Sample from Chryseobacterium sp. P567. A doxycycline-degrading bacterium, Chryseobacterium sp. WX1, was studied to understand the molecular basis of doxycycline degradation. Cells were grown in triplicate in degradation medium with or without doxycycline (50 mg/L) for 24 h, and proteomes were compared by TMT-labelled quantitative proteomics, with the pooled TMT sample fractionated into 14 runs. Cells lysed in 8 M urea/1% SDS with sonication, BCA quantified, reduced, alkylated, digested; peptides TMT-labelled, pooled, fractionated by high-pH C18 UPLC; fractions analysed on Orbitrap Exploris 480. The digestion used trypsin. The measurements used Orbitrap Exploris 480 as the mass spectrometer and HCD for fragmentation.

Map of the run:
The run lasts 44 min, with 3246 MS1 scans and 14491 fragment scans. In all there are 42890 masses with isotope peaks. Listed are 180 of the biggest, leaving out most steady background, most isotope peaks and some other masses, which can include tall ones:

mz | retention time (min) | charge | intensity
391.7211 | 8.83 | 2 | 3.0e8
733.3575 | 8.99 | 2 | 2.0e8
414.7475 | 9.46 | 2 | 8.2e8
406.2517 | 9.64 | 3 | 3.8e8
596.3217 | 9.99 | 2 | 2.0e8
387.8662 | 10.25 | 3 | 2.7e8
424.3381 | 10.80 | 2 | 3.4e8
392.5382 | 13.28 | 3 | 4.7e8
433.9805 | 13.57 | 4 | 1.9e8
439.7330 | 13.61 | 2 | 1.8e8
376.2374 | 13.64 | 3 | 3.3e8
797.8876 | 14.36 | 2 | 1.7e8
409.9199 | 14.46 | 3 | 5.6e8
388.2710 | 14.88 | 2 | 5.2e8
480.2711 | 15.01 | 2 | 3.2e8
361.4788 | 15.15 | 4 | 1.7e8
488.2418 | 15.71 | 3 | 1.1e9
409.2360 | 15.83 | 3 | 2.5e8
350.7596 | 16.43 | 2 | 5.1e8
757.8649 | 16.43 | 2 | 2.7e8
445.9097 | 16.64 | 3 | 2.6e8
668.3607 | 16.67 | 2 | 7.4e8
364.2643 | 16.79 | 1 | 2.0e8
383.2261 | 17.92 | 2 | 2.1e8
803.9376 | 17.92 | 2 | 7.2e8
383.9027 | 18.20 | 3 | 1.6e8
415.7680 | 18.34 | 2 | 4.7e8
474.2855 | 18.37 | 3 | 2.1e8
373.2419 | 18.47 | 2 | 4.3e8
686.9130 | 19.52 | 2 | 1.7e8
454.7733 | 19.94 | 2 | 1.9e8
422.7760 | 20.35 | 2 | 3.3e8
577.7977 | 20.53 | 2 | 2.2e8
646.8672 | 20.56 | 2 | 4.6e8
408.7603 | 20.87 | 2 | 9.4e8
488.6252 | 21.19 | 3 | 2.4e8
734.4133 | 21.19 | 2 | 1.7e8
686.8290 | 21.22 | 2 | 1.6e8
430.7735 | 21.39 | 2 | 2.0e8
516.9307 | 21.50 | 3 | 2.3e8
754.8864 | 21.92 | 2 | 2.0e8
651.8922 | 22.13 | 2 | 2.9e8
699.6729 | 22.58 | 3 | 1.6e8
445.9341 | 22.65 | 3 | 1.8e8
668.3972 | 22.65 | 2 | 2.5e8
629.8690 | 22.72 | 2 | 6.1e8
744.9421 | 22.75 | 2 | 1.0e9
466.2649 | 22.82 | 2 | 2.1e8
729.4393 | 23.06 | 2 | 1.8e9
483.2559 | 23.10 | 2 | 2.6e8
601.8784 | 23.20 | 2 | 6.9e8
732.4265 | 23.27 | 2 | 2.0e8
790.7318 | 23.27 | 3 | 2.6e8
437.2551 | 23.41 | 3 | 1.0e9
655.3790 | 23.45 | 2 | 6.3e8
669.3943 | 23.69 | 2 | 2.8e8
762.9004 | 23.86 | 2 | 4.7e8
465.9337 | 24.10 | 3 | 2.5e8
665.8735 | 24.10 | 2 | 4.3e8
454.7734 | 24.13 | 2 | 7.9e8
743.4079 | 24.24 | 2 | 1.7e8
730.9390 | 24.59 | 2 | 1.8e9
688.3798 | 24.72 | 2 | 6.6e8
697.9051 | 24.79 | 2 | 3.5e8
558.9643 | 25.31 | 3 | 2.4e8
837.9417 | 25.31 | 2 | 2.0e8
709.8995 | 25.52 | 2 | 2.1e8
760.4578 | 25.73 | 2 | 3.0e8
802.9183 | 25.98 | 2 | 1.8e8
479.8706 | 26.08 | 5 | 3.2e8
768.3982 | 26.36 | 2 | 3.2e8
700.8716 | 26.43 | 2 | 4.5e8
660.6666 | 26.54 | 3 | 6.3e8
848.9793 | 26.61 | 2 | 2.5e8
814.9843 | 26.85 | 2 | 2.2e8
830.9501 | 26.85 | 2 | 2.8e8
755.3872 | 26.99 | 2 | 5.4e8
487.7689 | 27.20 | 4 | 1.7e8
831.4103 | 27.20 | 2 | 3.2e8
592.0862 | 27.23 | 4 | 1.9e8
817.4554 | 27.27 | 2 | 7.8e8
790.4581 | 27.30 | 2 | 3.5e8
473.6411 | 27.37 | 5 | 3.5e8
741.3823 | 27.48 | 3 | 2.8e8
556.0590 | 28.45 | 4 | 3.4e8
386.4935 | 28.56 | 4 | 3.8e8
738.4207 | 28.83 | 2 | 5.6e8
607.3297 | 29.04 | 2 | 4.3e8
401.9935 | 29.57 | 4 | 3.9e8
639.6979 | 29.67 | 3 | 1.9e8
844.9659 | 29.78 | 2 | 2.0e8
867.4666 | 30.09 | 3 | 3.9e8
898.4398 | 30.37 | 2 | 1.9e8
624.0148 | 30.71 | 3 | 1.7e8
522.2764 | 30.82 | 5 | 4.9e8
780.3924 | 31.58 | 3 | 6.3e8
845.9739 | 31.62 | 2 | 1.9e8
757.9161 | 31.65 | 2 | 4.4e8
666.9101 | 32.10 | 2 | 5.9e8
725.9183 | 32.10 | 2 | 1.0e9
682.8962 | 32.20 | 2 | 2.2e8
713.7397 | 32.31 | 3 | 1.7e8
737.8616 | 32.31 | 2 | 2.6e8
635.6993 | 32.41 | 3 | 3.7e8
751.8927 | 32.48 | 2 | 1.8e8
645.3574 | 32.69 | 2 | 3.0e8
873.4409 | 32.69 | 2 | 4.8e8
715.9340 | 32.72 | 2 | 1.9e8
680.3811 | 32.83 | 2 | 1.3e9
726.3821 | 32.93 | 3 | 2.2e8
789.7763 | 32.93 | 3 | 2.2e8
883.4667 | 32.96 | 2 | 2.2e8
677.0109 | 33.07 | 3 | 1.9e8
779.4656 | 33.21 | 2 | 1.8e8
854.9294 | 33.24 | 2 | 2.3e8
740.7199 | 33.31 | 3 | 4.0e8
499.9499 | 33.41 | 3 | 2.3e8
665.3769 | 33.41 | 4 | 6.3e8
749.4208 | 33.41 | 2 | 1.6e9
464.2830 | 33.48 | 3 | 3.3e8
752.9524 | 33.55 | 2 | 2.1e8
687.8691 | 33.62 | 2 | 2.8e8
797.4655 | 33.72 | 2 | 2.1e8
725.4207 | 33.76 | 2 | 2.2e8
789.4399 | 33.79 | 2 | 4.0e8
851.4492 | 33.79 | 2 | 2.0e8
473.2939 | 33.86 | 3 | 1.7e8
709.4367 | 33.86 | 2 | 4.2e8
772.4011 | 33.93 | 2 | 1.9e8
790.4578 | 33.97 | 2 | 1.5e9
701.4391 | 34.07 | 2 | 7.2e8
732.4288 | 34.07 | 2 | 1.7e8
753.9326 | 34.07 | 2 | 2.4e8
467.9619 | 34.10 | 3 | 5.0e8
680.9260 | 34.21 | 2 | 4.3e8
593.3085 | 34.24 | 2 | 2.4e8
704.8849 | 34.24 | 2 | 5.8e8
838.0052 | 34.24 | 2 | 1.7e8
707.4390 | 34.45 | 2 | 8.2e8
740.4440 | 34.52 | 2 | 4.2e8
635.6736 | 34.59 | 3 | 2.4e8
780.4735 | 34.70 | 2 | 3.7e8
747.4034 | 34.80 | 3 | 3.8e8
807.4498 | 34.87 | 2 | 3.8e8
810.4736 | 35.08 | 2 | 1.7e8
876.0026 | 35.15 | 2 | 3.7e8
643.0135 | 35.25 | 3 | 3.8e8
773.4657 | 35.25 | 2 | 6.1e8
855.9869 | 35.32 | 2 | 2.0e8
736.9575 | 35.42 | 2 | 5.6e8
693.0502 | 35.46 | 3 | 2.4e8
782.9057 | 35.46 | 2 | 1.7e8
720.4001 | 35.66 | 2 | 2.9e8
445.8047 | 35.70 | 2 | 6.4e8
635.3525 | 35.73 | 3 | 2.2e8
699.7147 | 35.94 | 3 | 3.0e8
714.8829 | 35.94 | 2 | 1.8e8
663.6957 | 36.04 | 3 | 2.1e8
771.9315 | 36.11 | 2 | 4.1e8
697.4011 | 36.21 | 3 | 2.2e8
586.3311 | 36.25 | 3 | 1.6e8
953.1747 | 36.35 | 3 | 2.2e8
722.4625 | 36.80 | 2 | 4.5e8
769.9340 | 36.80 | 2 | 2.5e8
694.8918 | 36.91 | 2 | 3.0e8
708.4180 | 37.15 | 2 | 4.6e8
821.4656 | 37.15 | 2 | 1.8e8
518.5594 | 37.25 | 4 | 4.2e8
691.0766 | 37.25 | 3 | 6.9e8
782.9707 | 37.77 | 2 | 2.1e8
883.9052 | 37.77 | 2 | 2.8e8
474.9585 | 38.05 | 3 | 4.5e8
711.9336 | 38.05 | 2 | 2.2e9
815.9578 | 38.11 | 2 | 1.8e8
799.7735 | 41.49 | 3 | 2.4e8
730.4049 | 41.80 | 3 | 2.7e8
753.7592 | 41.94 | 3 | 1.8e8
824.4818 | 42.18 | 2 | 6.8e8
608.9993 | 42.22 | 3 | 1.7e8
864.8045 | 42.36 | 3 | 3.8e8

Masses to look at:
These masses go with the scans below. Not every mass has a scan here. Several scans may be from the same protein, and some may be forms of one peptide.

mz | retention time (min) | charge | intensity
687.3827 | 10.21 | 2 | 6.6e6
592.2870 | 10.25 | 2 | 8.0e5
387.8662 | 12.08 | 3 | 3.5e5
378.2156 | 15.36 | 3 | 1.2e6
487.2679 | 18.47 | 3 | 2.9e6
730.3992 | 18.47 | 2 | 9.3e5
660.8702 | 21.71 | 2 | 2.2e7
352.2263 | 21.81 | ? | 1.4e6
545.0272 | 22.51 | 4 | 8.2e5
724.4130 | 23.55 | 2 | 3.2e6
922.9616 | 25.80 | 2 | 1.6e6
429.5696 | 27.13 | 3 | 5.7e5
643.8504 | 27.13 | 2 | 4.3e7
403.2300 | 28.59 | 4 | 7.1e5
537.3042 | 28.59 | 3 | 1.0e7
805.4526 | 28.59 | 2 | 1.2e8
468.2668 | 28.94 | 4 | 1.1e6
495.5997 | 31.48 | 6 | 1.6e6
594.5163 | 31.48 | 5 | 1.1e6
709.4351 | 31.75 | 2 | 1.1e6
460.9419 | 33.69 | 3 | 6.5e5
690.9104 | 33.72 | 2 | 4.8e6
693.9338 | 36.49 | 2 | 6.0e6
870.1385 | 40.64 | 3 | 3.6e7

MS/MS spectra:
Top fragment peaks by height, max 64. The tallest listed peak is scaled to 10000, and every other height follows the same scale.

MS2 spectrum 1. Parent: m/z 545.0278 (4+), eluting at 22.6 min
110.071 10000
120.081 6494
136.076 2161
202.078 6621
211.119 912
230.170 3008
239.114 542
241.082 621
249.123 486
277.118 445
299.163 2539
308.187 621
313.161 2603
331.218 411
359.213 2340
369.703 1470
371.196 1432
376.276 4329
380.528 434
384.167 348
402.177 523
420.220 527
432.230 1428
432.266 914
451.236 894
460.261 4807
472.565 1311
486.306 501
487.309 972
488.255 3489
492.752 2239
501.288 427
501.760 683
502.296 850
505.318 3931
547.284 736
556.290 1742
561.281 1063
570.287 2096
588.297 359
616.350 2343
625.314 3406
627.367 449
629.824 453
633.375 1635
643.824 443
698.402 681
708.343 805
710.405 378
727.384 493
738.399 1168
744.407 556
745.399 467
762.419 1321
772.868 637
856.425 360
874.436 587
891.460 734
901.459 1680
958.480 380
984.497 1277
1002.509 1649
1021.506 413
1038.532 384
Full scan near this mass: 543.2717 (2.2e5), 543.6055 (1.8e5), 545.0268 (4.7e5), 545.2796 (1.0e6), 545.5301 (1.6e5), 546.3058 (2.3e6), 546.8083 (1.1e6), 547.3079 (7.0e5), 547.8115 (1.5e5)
Assignments: 376.276 [y1], 505.318 [y2], 633.375 [y3], 762.419 [y4], 891.460 [y5], 1038.532 [y6], 588.297 [y7(2+)], 359.213 [b1], 488.255 [b2], 625.314 [b3], 313.161 [b3(2+)], 738.399 [b4], 369.703 [b4(2+)], 901.459 [b5], 451.236 [b5(2+)], 1002.509 [b6], 501.760 [b6(2+)], 570.287 [b7(2+)], 380.528 [b7(3+)], 643.824 [b8(2+)], 708.343 [b9(2+)], 472.565 [b9(3+)], 772.868 [b10(2+)], 487.309 [y2-H2O], 616.350 [y3-NH3], 308.187 [y3-H2O(2+)], 744.407 [y4-H2O], 745.399 [y4-NH3], 874.436 [y5-NH3], 1021.506 [y6-NH3], 984.497 [b6-H2O], 492.752 [b6-H2O(2+)], 561.281 [b7-H2O(2+)], 331.218 [a1], 460.261 [a2], 710.405 [a4], 211.119 [internal TH-CO], 239.114 [internal TH], 249.123 [internal FE-CO], 277.118 [internal FE], 384.167 [internal YTH-H2O], 402.177 [internal YTH], 110.071 [imm. H], 120.081 [imm. F], 136.076 [imm. Y], 230.170 [intact tag]
Peptide: [+229.1629]-EEHLYTHFEEQEK[+229.1629]
Estimated probability: 99%
From: Aromatic amino acid lyase (EU348_12955, A0A411DNT8, Chryseobacterium indologenes)

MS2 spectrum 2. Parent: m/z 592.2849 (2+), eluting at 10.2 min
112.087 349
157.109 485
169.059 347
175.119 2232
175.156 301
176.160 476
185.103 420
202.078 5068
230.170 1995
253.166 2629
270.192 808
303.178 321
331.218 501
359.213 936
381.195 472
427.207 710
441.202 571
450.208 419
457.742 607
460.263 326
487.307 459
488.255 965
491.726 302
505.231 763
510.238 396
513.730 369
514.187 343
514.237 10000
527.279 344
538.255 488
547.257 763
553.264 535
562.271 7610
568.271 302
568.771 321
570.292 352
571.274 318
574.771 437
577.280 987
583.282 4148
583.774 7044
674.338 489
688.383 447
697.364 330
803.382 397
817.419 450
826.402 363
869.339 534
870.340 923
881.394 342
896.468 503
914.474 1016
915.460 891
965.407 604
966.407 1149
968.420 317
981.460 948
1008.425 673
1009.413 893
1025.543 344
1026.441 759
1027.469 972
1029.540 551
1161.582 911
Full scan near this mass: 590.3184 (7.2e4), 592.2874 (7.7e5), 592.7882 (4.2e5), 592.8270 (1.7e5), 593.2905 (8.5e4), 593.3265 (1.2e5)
Assignments: no assignments
Peptide: unassigned

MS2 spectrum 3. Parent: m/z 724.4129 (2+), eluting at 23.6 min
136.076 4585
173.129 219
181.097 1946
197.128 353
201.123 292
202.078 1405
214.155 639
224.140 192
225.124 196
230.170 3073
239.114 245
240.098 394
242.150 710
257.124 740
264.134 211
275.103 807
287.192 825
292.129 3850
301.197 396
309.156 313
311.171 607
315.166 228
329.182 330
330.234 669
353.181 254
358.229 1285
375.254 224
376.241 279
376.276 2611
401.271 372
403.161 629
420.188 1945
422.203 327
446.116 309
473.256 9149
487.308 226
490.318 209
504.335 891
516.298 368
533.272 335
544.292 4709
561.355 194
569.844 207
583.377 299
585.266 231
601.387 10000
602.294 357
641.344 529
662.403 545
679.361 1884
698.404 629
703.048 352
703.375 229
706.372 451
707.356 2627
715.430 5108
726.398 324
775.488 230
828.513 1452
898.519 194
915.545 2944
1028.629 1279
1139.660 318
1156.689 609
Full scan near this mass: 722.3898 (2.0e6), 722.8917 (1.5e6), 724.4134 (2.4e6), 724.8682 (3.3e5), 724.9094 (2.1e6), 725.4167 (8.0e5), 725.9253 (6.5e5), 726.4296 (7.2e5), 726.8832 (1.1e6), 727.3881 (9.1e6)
Assignments: 376.276 [y1], 504.335 [y2], 601.387 [y3], 715.430 [y4], 828.513 [y5], 915.545 [y6], 1028.629 [y7], 1156.689 [y8], 292.129 [b2], 420.188 [b3], 533.272 [b4], 487.308 [y2-NH3], 583.377 [y3-H2O], 698.404 [y4-NH3], 898.519 [y6-NH3], 1139.660 [y8-NH3], 569.844 [y8-H2O(2+)], 275.103 [b2-NH3], 403.161 [b3-NH3], 602.294 [b5-H2O], 264.134 [a2], 173.129 [internal LS-CO], 201.123 [internal LS], 214.155 [internal QL-CO], 242.150 [internal QL], 257.124 [internal QQ], 311.171 [internal QLS-H2O], 315.166 [internal SIN], 329.182 [internal QLS], 136.076 [imm. Y], 230.170 [intact tag]
Peptide: YQQLSINPQK[+229.1629]
Estimated probability: 90%
From: PSP1 C-terminal domain-containing protein (EU348_18185, A0A411DRK4, Chryseobacterium indologenes)

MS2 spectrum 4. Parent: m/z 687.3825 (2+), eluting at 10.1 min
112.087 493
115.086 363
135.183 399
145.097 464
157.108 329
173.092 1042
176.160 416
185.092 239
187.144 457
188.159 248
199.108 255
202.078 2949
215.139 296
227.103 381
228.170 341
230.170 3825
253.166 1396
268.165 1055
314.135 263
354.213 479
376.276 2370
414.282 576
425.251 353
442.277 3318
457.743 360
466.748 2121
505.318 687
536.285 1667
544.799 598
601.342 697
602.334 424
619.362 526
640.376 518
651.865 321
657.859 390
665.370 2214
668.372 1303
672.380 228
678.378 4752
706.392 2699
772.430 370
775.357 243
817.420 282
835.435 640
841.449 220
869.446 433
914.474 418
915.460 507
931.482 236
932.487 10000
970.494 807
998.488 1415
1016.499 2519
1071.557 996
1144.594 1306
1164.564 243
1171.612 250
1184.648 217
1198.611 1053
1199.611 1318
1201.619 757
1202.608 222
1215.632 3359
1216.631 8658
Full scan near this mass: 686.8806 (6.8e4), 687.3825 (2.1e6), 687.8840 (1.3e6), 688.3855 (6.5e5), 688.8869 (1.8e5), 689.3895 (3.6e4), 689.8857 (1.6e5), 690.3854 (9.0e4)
Assignments: 376.276 [y1], 505.318 [y2], 619.362 [y3], 706.392 [y4], 835.435 [y5], 932.487 [y6], 466.748 [y6(2+)], 544.799 [y7(2+)], 601.342 [y8(2+)], 651.865 [y9(2+)], 173.092 [b2], 442.277 [b4], 668.372 [b6], 869.446 [b8], 998.488 [b9], 602.334 [y3-NH3], 817.420 [y5-H2O], 914.474 [y6-H2O], 915.460 [y6-NH3], 457.743 [y6-H2O(2+)], 1071.557 [y7-NH3], 536.285 [y7-NH3(2+)], 1184.648 [y8-NH3], 268.165 [b3-H2O], 425.251 [b4-NH3], 145.097 [a2], 414.282 [a4], 640.376 [a6], 841.449 [a8], 970.494 [a9], 678.378 [precursor-H2O(2+)], 187.144 [internal TI-CO], 199.108 [internal PE-CO], 215.139 [internal TI], 227.103 [internal PE], 314.135 [internal PES], 112.087 [imm. R-NH3], 230.170 [intact tag]
Peptide: ATIRPESNEK[+229.1629]
Estimated probability: 99%
From: OmpA family protein (EU348_05920, A0A411DK54, Chryseobacterium indologenes)

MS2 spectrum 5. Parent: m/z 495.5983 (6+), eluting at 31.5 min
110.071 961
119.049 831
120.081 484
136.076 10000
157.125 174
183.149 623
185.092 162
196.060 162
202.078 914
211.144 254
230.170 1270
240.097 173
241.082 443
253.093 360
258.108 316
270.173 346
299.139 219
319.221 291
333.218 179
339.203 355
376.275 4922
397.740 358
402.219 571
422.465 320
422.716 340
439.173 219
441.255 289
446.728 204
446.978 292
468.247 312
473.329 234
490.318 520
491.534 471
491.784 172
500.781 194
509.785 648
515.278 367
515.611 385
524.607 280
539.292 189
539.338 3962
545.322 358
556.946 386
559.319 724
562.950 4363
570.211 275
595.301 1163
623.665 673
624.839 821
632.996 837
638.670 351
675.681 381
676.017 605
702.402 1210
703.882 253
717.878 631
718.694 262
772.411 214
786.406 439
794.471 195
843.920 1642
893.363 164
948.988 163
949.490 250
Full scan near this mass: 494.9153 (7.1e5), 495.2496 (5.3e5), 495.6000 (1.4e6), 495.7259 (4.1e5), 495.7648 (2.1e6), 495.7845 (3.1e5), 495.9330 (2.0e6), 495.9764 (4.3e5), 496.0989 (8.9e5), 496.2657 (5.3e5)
Assignments: 376.275 [y1], 539.338 [y2], 270.173 [y2(2+)], 702.402 [y3], 333.218 [b4(2+)], 794.471 [b5], 397.740 [b5(2+)], 441.255 [b6(2+)], 509.785 [b7(2+)], 559.319 [b8(2+)], 624.839 [b9(2+)], 717.878 [b10(2+)], 786.406 [b11(2+)], 524.607 [b11(3+)], 843.920 [b12(2+)], 562.950 [b12(3+)], 595.301 [b13(3+)], 948.988 [b14(2+)], 632.996 [b14(3+)], 675.681 [b15(3+)], 718.694 [b16(3+)], 500.781 [b7-H2O(2+)], 183.149 [internal PL-CO], 211.144 [internal PL], 240.097 [internal QE-H2O], 253.093 [internal HD], 258.108 [internal QE], 339.203 [internal PLQ], 439.173 [internal WHD], 468.247 [internal PLQE], 570.211 [internal MWHD], 110.071 [imm. H], 136.076 [imm. Y], 230.170 [intact tag], 676.017 [b15(3+) M+1], 949.490 [b14(2+) M+1]
Peptide: LGK[+229.1629]HESHVMWHDPLQEIYYK[+229.1629]
Estimated probability: 99%
From: OmpA family protein (EU348_05920, A0A411DK54, Chryseobacterium indologenes)

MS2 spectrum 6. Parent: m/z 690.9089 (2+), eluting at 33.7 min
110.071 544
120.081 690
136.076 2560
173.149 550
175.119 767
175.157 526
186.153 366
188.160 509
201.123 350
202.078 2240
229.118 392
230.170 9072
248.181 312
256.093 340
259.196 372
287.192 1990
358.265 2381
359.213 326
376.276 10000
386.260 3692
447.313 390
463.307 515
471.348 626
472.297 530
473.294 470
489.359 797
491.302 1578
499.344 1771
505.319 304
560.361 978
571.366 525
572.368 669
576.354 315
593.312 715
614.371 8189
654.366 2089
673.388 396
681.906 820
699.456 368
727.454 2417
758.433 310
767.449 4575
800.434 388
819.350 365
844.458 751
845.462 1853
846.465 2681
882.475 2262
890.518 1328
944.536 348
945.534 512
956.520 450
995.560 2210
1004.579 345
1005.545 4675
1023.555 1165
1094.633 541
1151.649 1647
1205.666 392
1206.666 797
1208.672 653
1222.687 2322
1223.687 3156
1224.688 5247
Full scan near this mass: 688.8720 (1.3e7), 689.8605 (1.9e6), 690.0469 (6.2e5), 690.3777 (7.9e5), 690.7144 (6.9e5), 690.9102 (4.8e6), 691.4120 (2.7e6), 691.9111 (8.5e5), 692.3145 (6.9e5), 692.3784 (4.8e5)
Assignments: 376.276 [y1], 491.302 [y2], 654.366 [y3], 767.449 [y4], 882.475 [y5], 995.560 [y6], 1094.633 [y7], 287.192 [b1], 386.260 [b2], 499.344 [b3], 614.371 [b4], 727.454 [b5], 890.518 [b6], 1005.545 [b7], 473.294 [y2-H2O], 259.196 [a1], 358.265 [a2], 471.348 [a3], 699.456 [a5], 681.906 [precursor-H2O(2+)], 201.123 [internal ID-CO], 229.118 [internal ID], 136.076 [imm. Y], 230.170 [intact tag]
Peptide: [+229.1629]-GVIDLYDK[+229.1629]
Estimated probability: 99%
From: OmpA family protein (EU348_05920, A0A411DK54, Chryseobacterium indologenes)

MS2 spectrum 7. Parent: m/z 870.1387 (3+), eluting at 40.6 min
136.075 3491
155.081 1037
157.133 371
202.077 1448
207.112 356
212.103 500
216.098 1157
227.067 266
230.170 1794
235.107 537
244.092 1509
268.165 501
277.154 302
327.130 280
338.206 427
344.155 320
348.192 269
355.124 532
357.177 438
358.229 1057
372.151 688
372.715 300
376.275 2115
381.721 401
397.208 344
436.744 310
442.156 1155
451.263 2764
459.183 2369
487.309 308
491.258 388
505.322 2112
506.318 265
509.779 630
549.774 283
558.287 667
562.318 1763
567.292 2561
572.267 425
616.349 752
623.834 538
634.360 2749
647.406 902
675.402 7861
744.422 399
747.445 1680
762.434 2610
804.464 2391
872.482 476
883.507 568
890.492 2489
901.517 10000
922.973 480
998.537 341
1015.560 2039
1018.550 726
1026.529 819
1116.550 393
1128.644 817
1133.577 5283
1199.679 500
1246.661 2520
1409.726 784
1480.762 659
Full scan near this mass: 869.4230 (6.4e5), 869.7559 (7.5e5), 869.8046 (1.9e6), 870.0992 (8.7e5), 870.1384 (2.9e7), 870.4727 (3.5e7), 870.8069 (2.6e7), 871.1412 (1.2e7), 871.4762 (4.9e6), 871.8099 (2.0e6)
Assignments: 376.275 [y1], 505.322 [y2], 634.360 [y3], 747.445 [y4], 804.464 [y5], 901.517 [y6], 451.263 [y6(2+)], 1015.560 [y7], 1128.644 [y8], 1199.679 [y9], 358.229 [b1], 562.318 [b3], 675.402 [b4], 762.434 [b5], 890.492 [b6], 1018.550 [b7], 1133.577 [b8], 1246.661 [b9], 1409.726 [b10], 1480.762 [b11], 487.309 [y2-H2O], 616.349 [y3-H2O], 883.507 [y6-H2O], 998.537 [y7-NH3], 744.422 [b5-H2O], 872.482 [b6-H2O], 1116.550 [b8-NH3], 647.406 [a4], 155.081 [internal PG], 207.112 [internal YA-CO], 212.103 [internal NP], 216.098 [internal SQ], 235.107 [internal YA], 244.092 [internal QD], 268.165 [internal PGL], 277.154 [internal LY], 344.155 [internal SQQ], 348.192 [internal LYA], 357.177 [internal QDL], 372.151 [internal QQD], 397.208 [internal PGLE], 459.183 [internal SQQD], 136.075 [imm. Y], 230.170 [intact tag]
Peptide: [+229.1629]-QFGISQQDLYALNPGLEEK[+229.1629]
Estimated probability: 99%
From: LysM peptidoglycan-binding domain-containing protein (EU348_17210, A0A411DU55, Chryseobacterium indologenes)

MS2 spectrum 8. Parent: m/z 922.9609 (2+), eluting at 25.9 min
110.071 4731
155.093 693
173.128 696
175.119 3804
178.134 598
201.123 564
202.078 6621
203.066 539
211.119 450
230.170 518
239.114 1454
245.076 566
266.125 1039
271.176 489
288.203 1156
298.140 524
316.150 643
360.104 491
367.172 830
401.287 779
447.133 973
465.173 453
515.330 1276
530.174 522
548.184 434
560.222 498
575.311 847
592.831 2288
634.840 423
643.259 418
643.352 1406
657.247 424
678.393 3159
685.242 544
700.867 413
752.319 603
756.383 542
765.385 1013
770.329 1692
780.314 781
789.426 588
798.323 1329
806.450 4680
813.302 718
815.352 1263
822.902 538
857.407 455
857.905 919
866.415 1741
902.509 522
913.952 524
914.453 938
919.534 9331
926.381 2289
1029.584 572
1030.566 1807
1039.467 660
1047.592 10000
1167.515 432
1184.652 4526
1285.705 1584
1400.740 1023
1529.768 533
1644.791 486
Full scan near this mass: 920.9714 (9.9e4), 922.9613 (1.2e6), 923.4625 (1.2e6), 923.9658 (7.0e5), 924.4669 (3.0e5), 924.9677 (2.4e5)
Assignments: 175.119 [y1], 288.203 [y2], 401.287 [y3], 515.330 [y4], 678.393 [y5], 806.450 [y6], 919.534 [y7], 1047.592 [y8], 1184.652 [y9], 592.831 [y9(2+)], 1285.705 [y10], 643.352 [y10(2+)], 700.867 [y11(2+)], 1529.768 [y12], 765.385 [y12(2+)], 1644.791 [y13], 822.902 [y13(2+)], 866.415 [y14(2+)], 201.123 [b2], 316.150 [b3], 560.222 [b5], 798.323 [b7], 926.381 [b8], 1039.467 [b9], 271.176 [y2-NH3], 789.426 [y6-NH3], 902.509 [y7-NH3], 1030.566 [y8-NH3], 634.840 [y10-NH3(2+)], 756.383 [y12-H2O(2+)], 857.407 [y14-H2O(2+)], 857.905 [y14-NH3(2+)], 298.140 [b3-H2O], 643.259 [b6-H2O], 780.314 [b7-H2O], 173.128 [a2], 770.329 [a7], 913.952 [precursor-H2O(2+)], 914.453 [precursor-NH3(2+)], 203.066 [internal SD], 211.119 [internal TH-CO], 239.114 [internal TH], 245.076 [internal DE], 266.125 [internal HQ], 360.104 [internal DED], 367.172 [internal THQ], 447.133 [internal SDED], 110.071 [imm. H]
Peptide: ISDEDTHQLQYNLIR
Estimated probability: 99%
From: Aromatic amino acid lyase (EU348_12955, A0A411DNT8, Chryseobacterium indologenes)

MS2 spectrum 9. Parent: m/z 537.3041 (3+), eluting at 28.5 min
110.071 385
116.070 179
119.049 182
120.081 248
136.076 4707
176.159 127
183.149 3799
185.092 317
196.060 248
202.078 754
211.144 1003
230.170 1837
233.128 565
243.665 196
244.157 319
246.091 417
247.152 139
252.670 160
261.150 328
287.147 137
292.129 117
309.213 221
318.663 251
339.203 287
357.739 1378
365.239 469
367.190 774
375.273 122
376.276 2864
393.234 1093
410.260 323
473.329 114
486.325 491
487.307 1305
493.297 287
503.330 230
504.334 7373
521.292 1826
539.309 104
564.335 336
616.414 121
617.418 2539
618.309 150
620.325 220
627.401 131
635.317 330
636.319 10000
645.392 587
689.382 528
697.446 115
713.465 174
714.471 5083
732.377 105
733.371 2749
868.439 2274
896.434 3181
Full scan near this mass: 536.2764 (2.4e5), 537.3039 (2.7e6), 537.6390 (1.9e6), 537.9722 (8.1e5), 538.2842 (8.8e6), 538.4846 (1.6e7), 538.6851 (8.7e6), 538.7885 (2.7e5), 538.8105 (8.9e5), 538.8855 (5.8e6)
Assignments: 376.276 [y1], 504.334 [y2], 252.670 [y2(2+)], 617.418 [y3], 309.213 [y3(2+)], 714.471 [y4], 357.739 [y4(2+)], 393.234 [b1], 521.292 [b2], 636.319 [b3], 733.371 [b4], 896.434 [b5], 486.325 [y2-H2O], 487.307 [y2-NH3], 244.157 [y2-NH3(2+)], 697.446 [y4-NH3], 618.309 [b3-H2O], 365.239 [a1], 493.297 [a2], 868.439 [a5], 183.149 [internal PI-CO], 211.144 [internal PI], 339.203 [internal PIQ], 136.076 [imm. Y], 230.170 [intact tag]
Peptide: [+229.1629]-YQDPYPIQK[+229.1629]
Estimated probability: 99%
From: Fumarate hydratase class I (EU348_13525, A0A411DP99, Chryseobacterium indologenes)

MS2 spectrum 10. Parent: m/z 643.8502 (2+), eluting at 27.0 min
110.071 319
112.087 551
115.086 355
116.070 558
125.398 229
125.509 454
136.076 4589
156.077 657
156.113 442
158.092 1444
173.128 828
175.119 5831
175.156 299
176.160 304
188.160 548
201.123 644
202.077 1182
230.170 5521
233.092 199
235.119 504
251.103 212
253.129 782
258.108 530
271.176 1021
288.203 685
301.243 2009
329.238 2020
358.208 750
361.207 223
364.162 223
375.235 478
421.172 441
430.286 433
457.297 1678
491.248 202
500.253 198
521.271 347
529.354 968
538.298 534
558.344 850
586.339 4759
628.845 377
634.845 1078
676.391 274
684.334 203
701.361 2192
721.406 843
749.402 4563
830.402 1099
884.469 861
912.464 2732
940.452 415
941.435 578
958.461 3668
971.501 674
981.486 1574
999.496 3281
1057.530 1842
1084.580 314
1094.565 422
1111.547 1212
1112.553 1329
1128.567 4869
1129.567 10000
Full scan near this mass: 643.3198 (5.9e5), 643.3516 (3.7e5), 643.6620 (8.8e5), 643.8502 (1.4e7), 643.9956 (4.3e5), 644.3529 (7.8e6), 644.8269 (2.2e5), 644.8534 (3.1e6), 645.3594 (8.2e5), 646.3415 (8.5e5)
Assignments: 175.119 [y1], 288.203 [y2], 375.235 [y3], 538.298 [y4], 701.361 [y5], 830.402 [y6], 958.461 [y7], 329.238 [b1], 457.297 [b2], 586.339 [b3], 749.402 [b4], 912.464 [b5], 999.496 [b6], 158.092 [y1-NH3], 271.176 [y2-NH3], 358.208 [y3-NH3], 521.271 [y4-NH3], 684.334 [y5-NH3], 940.452 [y7-H2O], 941.435 [y7-NH3], 981.486 [b6-H2O], 1094.565 [b7-H2O], 301.243 [a1], 558.344 [a3], 721.406 [a4], 884.469 [a5], 971.501 [a6], 634.845 [precursor-H2O(2+)], 173.128 [internal SL-CO], 201.123 [internal SL], 233.092 [internal YS-H2O], 251.103 [internal YS], 258.108 [internal QE], 421.172 [internal QEY], 112.087 [imm. R-NH3], 136.076 [imm. Y], 230.170 [intact tag]
Peptide: [+229.1629]-VQEYYSLR
Estimated probability: 99%
From: Aromatic amino acid lyase (EU348_12955, A0A411DNT8, Chryseobacterium indologenes)

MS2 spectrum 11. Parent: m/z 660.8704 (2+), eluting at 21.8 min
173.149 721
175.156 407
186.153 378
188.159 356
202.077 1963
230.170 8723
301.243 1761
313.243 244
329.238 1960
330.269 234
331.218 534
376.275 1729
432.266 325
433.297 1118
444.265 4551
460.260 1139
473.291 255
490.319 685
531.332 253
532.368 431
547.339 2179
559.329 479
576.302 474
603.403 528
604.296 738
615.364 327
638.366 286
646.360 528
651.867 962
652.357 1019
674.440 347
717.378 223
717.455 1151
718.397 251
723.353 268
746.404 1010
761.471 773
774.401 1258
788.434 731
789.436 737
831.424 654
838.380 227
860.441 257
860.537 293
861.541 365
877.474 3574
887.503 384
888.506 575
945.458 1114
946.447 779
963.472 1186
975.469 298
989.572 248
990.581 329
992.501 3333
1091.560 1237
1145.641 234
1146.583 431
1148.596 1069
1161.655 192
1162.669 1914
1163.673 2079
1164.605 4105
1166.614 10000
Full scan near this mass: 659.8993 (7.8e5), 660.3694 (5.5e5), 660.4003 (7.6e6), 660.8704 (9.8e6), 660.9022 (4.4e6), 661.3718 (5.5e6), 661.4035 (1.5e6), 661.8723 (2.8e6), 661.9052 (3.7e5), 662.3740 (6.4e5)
Assignments: 376.275 [y1], 490.319 [y2], 547.339 [y3], 877.474 [y6], 992.501 [y7], 329.238 [b1], 444.265 [b2], 604.296 [b3], 774.401 [b5], 831.424 [b6], 945.458 [b7], 473.291 [y2-NH3], 860.441 [y6-NH3], 975.469 [y7-NH3], 301.243 [a1], 576.302 [a3], 746.404 [a5], 651.867 [precursor-H2O(2+)], 652.357 [precursor-NH3(2+)], 230.170 [intact tag]
Peptide: [+229.1629]-VDC[+57.0215]GLGNK[+229.1629]
Estimated probability: 99%
From: MBL fold metallo-hydrolase (EU348_02130, A0A411DI21, Chryseobacterium indologenes)

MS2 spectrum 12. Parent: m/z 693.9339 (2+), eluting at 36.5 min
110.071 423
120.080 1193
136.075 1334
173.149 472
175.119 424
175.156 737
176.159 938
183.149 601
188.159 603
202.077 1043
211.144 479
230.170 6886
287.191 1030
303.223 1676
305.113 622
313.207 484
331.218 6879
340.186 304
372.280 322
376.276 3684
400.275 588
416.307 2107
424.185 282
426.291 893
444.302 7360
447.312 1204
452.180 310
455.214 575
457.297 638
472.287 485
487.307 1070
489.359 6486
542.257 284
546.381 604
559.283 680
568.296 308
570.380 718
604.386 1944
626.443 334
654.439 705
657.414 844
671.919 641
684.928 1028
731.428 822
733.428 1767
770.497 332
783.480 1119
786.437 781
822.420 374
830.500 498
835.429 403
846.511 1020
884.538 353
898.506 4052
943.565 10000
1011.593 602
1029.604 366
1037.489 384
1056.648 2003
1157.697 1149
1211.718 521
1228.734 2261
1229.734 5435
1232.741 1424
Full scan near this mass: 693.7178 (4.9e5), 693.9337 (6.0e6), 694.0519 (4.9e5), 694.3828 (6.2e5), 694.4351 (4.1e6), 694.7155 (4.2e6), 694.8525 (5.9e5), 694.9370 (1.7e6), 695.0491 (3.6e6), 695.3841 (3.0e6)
Assignments: 376.276 [y1], 489.359 [y2], 604.386 [y3], 733.428 [y4], 846.511 [y5], 943.565 [y6], 472.287 [y6(2+)], 1056.648 [y7], 331.218 [b1], 444.302 [b2], 654.439 [b4], 783.480 [b5], 898.506 [b6], 1011.593 [b7], 426.291 [b2-H2O], 303.223 [a1], 416.307 [a2], 626.443 [a4], 684.928 [precursor-H2O(2+)], 183.149 [internal LP-CO], 211.144 [internal LP], 340.186 [internal PLE], 455.214 [internal PLED], 568.296 [internal PLEDL], 230.170 [intact tag]
Peptide: [+229.1629]-TLPLEDLK[+229.1629]
Estimated probability: 99%
From: PSP1 C-terminal domain-containing protein (EU348_18185, A0A411DRK4, Chryseobacterium indologenes)

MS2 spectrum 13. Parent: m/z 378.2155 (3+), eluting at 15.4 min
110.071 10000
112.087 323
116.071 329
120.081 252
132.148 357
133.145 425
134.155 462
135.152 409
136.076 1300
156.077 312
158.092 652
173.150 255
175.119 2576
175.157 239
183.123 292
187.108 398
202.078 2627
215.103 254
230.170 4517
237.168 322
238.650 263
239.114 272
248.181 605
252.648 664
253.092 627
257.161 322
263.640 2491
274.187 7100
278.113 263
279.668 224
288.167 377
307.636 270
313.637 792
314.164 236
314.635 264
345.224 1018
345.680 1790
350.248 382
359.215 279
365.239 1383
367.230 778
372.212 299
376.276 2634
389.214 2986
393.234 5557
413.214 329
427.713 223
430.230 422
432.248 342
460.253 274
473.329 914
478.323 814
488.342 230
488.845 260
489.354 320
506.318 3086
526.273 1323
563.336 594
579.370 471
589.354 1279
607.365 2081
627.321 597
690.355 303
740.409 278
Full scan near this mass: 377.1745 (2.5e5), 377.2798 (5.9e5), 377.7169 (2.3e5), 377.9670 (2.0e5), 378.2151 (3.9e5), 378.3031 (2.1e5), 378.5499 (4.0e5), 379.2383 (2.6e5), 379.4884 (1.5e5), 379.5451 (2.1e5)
Assignments: 175.119 [y1], 274.187 [y2], 389.214 [y3], 526.273 [y4], 263.640 [y4(2+)], 627.321 [y5], 314.164 [y5(2+)], 740.409 [y6], 393.234 [b1], 506.318 [b2], 607.365 [b3], 430.230 [b5(2+)], 158.092 [y1-NH3], 257.161 [y2-NH3], 589.354 [b3-H2O], 365.239 [a1], 478.323 [a2], 579.370 [a3], 372.212 [precursor-H2O(3+)], 187.108 [internal DV-CO], 215.103 [internal DV], 239.114 [internal TH], 253.092 [internal HD], 110.071 [imm. H], 112.087 [imm. R-NH3], 136.076 [imm. Y], 230.170 [intact tag]
Peptide: [+229.1629]-YLTHDVR
Estimated probability: 99%
From: Fumarate hydratase class I (EU348_13525, A0A411DP99, Chryseobacterium indologenes)

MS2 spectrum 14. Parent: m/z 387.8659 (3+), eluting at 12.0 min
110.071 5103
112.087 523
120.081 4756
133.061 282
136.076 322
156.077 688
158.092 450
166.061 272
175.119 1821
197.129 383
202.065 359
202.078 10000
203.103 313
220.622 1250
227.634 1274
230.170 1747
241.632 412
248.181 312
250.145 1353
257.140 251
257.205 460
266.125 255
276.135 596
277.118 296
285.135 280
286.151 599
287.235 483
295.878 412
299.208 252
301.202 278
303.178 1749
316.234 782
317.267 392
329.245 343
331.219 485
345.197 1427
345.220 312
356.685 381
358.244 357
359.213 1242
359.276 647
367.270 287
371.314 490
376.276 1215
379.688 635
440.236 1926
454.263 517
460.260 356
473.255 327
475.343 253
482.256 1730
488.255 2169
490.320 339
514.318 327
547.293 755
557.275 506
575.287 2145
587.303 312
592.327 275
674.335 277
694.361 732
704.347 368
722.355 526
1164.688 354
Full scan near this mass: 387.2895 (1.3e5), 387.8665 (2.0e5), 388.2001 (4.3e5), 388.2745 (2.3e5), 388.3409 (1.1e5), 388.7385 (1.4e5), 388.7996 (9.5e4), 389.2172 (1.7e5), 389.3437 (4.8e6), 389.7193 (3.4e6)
Assignments: 175.119 [y1], 303.178 [y2], 440.236 [y3], 220.622 [y3(2+)], 587.303 [y4], 674.335 [y5], 359.213 [b1], 488.255 [b2], 575.287 [b3], 722.355 [b4], 158.092 [y1-NH3], 286.151 [y2-NH3], 557.275 [b3-H2O], 704.347 [b4-H2O], 331.219 [a1], 460.260 [a2], 547.293 [a3], 694.361 [a4], 257.140 [internal FH-CO], 266.125 [internal HQ], 285.135 [internal FH], 110.071 [imm. H], 112.087 [imm. R-NH3], 120.081 [imm. F], 230.170 [intact tag]
Peptide: [+229.1629]-EESFHQR
Estimated probability: 99%
From: 1,2-phenylacetyl-CoA epoxidase subunit A (EU348_20025, A0A411DSI6, Chryseobacterium indologenes)

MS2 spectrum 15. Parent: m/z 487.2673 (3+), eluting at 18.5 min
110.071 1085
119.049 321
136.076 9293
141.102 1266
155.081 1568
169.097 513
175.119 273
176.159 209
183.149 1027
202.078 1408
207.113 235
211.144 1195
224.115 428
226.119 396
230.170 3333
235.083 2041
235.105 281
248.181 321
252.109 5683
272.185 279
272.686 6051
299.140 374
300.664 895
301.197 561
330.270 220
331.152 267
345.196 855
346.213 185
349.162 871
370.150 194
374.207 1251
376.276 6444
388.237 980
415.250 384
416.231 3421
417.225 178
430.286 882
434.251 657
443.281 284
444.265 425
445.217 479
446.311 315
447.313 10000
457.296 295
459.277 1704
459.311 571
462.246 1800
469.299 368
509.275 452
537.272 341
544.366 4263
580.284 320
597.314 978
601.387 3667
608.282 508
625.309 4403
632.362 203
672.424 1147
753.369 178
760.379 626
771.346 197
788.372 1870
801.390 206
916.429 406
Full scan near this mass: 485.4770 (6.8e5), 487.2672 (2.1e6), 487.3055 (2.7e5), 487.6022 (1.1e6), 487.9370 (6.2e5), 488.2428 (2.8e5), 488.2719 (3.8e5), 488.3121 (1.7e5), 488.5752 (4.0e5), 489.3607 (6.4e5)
Assignments: 376.276 [y1], 447.313 [y2], 544.366 [y3], 272.686 [y3(2+)], 601.387 [y4], 301.197 [y4(2+)], 672.424 [y5], 252.109 [b2], 349.162 [b3], 462.246 [b4], 625.309 [b5], 788.372 [b6], 916.429 [b8], 430.286 [y2-NH3], 235.083 [b2-NH3], 331.152 [b3-H2O], 445.217 [b4-NH3], 608.282 [b5-NH3], 771.346 [b6-NH3], 224.115 [a2], 434.251 [a4], 597.314 [a5], 760.379 [a6], 141.102 [internal PA-CO], 155.081 [internal GP], 169.097 [internal PA], 183.149 [internal PI-CO], 211.144 [internal PI], 226.119 [internal AGP], 374.207 [internal PIY], 537.272 [internal PIYY], 110.071 [imm. H], 136.076 [imm. Y], 230.170 [intact tag]
Peptide: NHPIYYAGPAK[+229.1629]
Estimated probability: 99%
From: Fumarate hydratase class I (EU348_13525, A0A411DP99, Chryseobacterium indologenes)

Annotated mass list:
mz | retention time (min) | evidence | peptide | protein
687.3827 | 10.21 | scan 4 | ATIRPESNEK[+229.1629] | OmpA family protein (A0A411DK54)
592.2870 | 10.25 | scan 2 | no label | -
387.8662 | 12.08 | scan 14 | [+229.1629]-EESFHQR | 1,2-phenylacetyl-CoA epoxidase subunit A (A0A411DSI6)
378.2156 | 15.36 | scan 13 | [+229.1629]-YLTHDVR | Fumarate hydratase class I (A0A411DP99)
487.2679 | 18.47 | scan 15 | NHPIYYAGPAK[+229.1629] | Fumarate hydratase class I (A0A411DP99)
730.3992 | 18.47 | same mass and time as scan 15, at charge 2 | NHPIYYAGPAK[+229.1629] | Fumarate hydratase class I (A0A411DP99)
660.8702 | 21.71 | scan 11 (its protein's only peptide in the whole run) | [+229.1629]-VDC[+57.0215]GLGNK[+229.1629] | MBL fold metallo-hydrolase (A0A411DI21) (rests on one peptide)
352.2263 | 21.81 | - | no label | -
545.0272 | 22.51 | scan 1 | [+229.1629]-EEHLYTHFEEQEK[+229.1629] | Aromatic amino acid lyase (A0A411DNT8)
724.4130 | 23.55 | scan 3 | YQQLSINPQK[+229.1629] | PSP1 C-terminal domain-containing protein (A0A411DRK4)
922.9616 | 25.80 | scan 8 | ISDEDTHQLQYNLIR | Aromatic amino acid lyase (A0A411DNT8)
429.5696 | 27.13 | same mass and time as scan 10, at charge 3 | [+229.1629]-VQEYYSLR | Aromatic amino acid lyase (A0A411DNT8)
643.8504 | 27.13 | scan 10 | [+229.1629]-VQEYYSLR | Aromatic amino acid lyase (A0A411DNT8)
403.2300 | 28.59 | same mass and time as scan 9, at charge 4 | [+229.1629]-YQDPYPIQK[+229.1629] | Fumarate hydratase class I (A0A411DP99)
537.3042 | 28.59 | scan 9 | [+229.1629]-YQDPYPIQK[+229.1629] | Fumarate hydratase class I (A0A411DP99)
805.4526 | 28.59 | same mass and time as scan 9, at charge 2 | [+229.1629]-YQDPYPIQK[+229.1629] | Fumarate hydratase class I (A0A411DP99)
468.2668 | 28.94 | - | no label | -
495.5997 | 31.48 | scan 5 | LGK[+229.1629]HESHVMWHDPLQEIYYK[+229.1629] | OmpA family protein (A0A411DK54)
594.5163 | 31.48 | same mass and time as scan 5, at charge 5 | LGK[+229.1629]HESHVMWHDPLQEIYYK[+229.1629] | OmpA family protein (A0A411DK54)
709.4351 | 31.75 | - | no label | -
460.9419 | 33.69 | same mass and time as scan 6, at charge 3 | [+229.1629]-GVIDLYDK[+229.1629] | OmpA family protein (A0A411DK54)
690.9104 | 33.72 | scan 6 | [+229.1629]-GVIDLYDK[+229.1629] | OmpA family protein (A0A411DK54)
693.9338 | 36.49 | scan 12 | [+229.1629]-TLPLEDLK[+229.1629] | PSP1 C-terminal domain-containing protein (A0A411DRK4)
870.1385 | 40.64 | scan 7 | [+229.1629]-QFGISQQDLYALNPGLEEK[+229.1629] | LysM peptidoglycan-binding domain-containing protein (A0A411DU55)

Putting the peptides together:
- Scans 1, 8 and 10: 3 peptides of Aromatic amino acid lyase (EU348_12955, A0A411DNT8, Chryseobacterium indologenes). These scans cover residues 64-78, 267-279 and 285-292 of its 507 residues.
- Scans 3 and 12: 2 peptides of PSP1 C-terminal domain-containing protein (EU348_18185, A0A411DRK4, Chryseobacterium indologenes). These scans cover residues 240-249 and 333-340 of its 464 residues.
- Scans 4, 5 and 6: 3 peptides of OmpA family protein (EU348_05920, A0A411DK54, Chryseobacterium indologenes). These scans cover residues 261-280, 333-340 and 380-389 of its 508 residues.
- Scans 9, 13 and 15: 3 peptides of Fumarate hydratase class I (EU348_13525, A0A411DP99, Chryseobacterium indologenes). These scans cover residues 5-13, 290-296 and 411-421 of its 535 residues.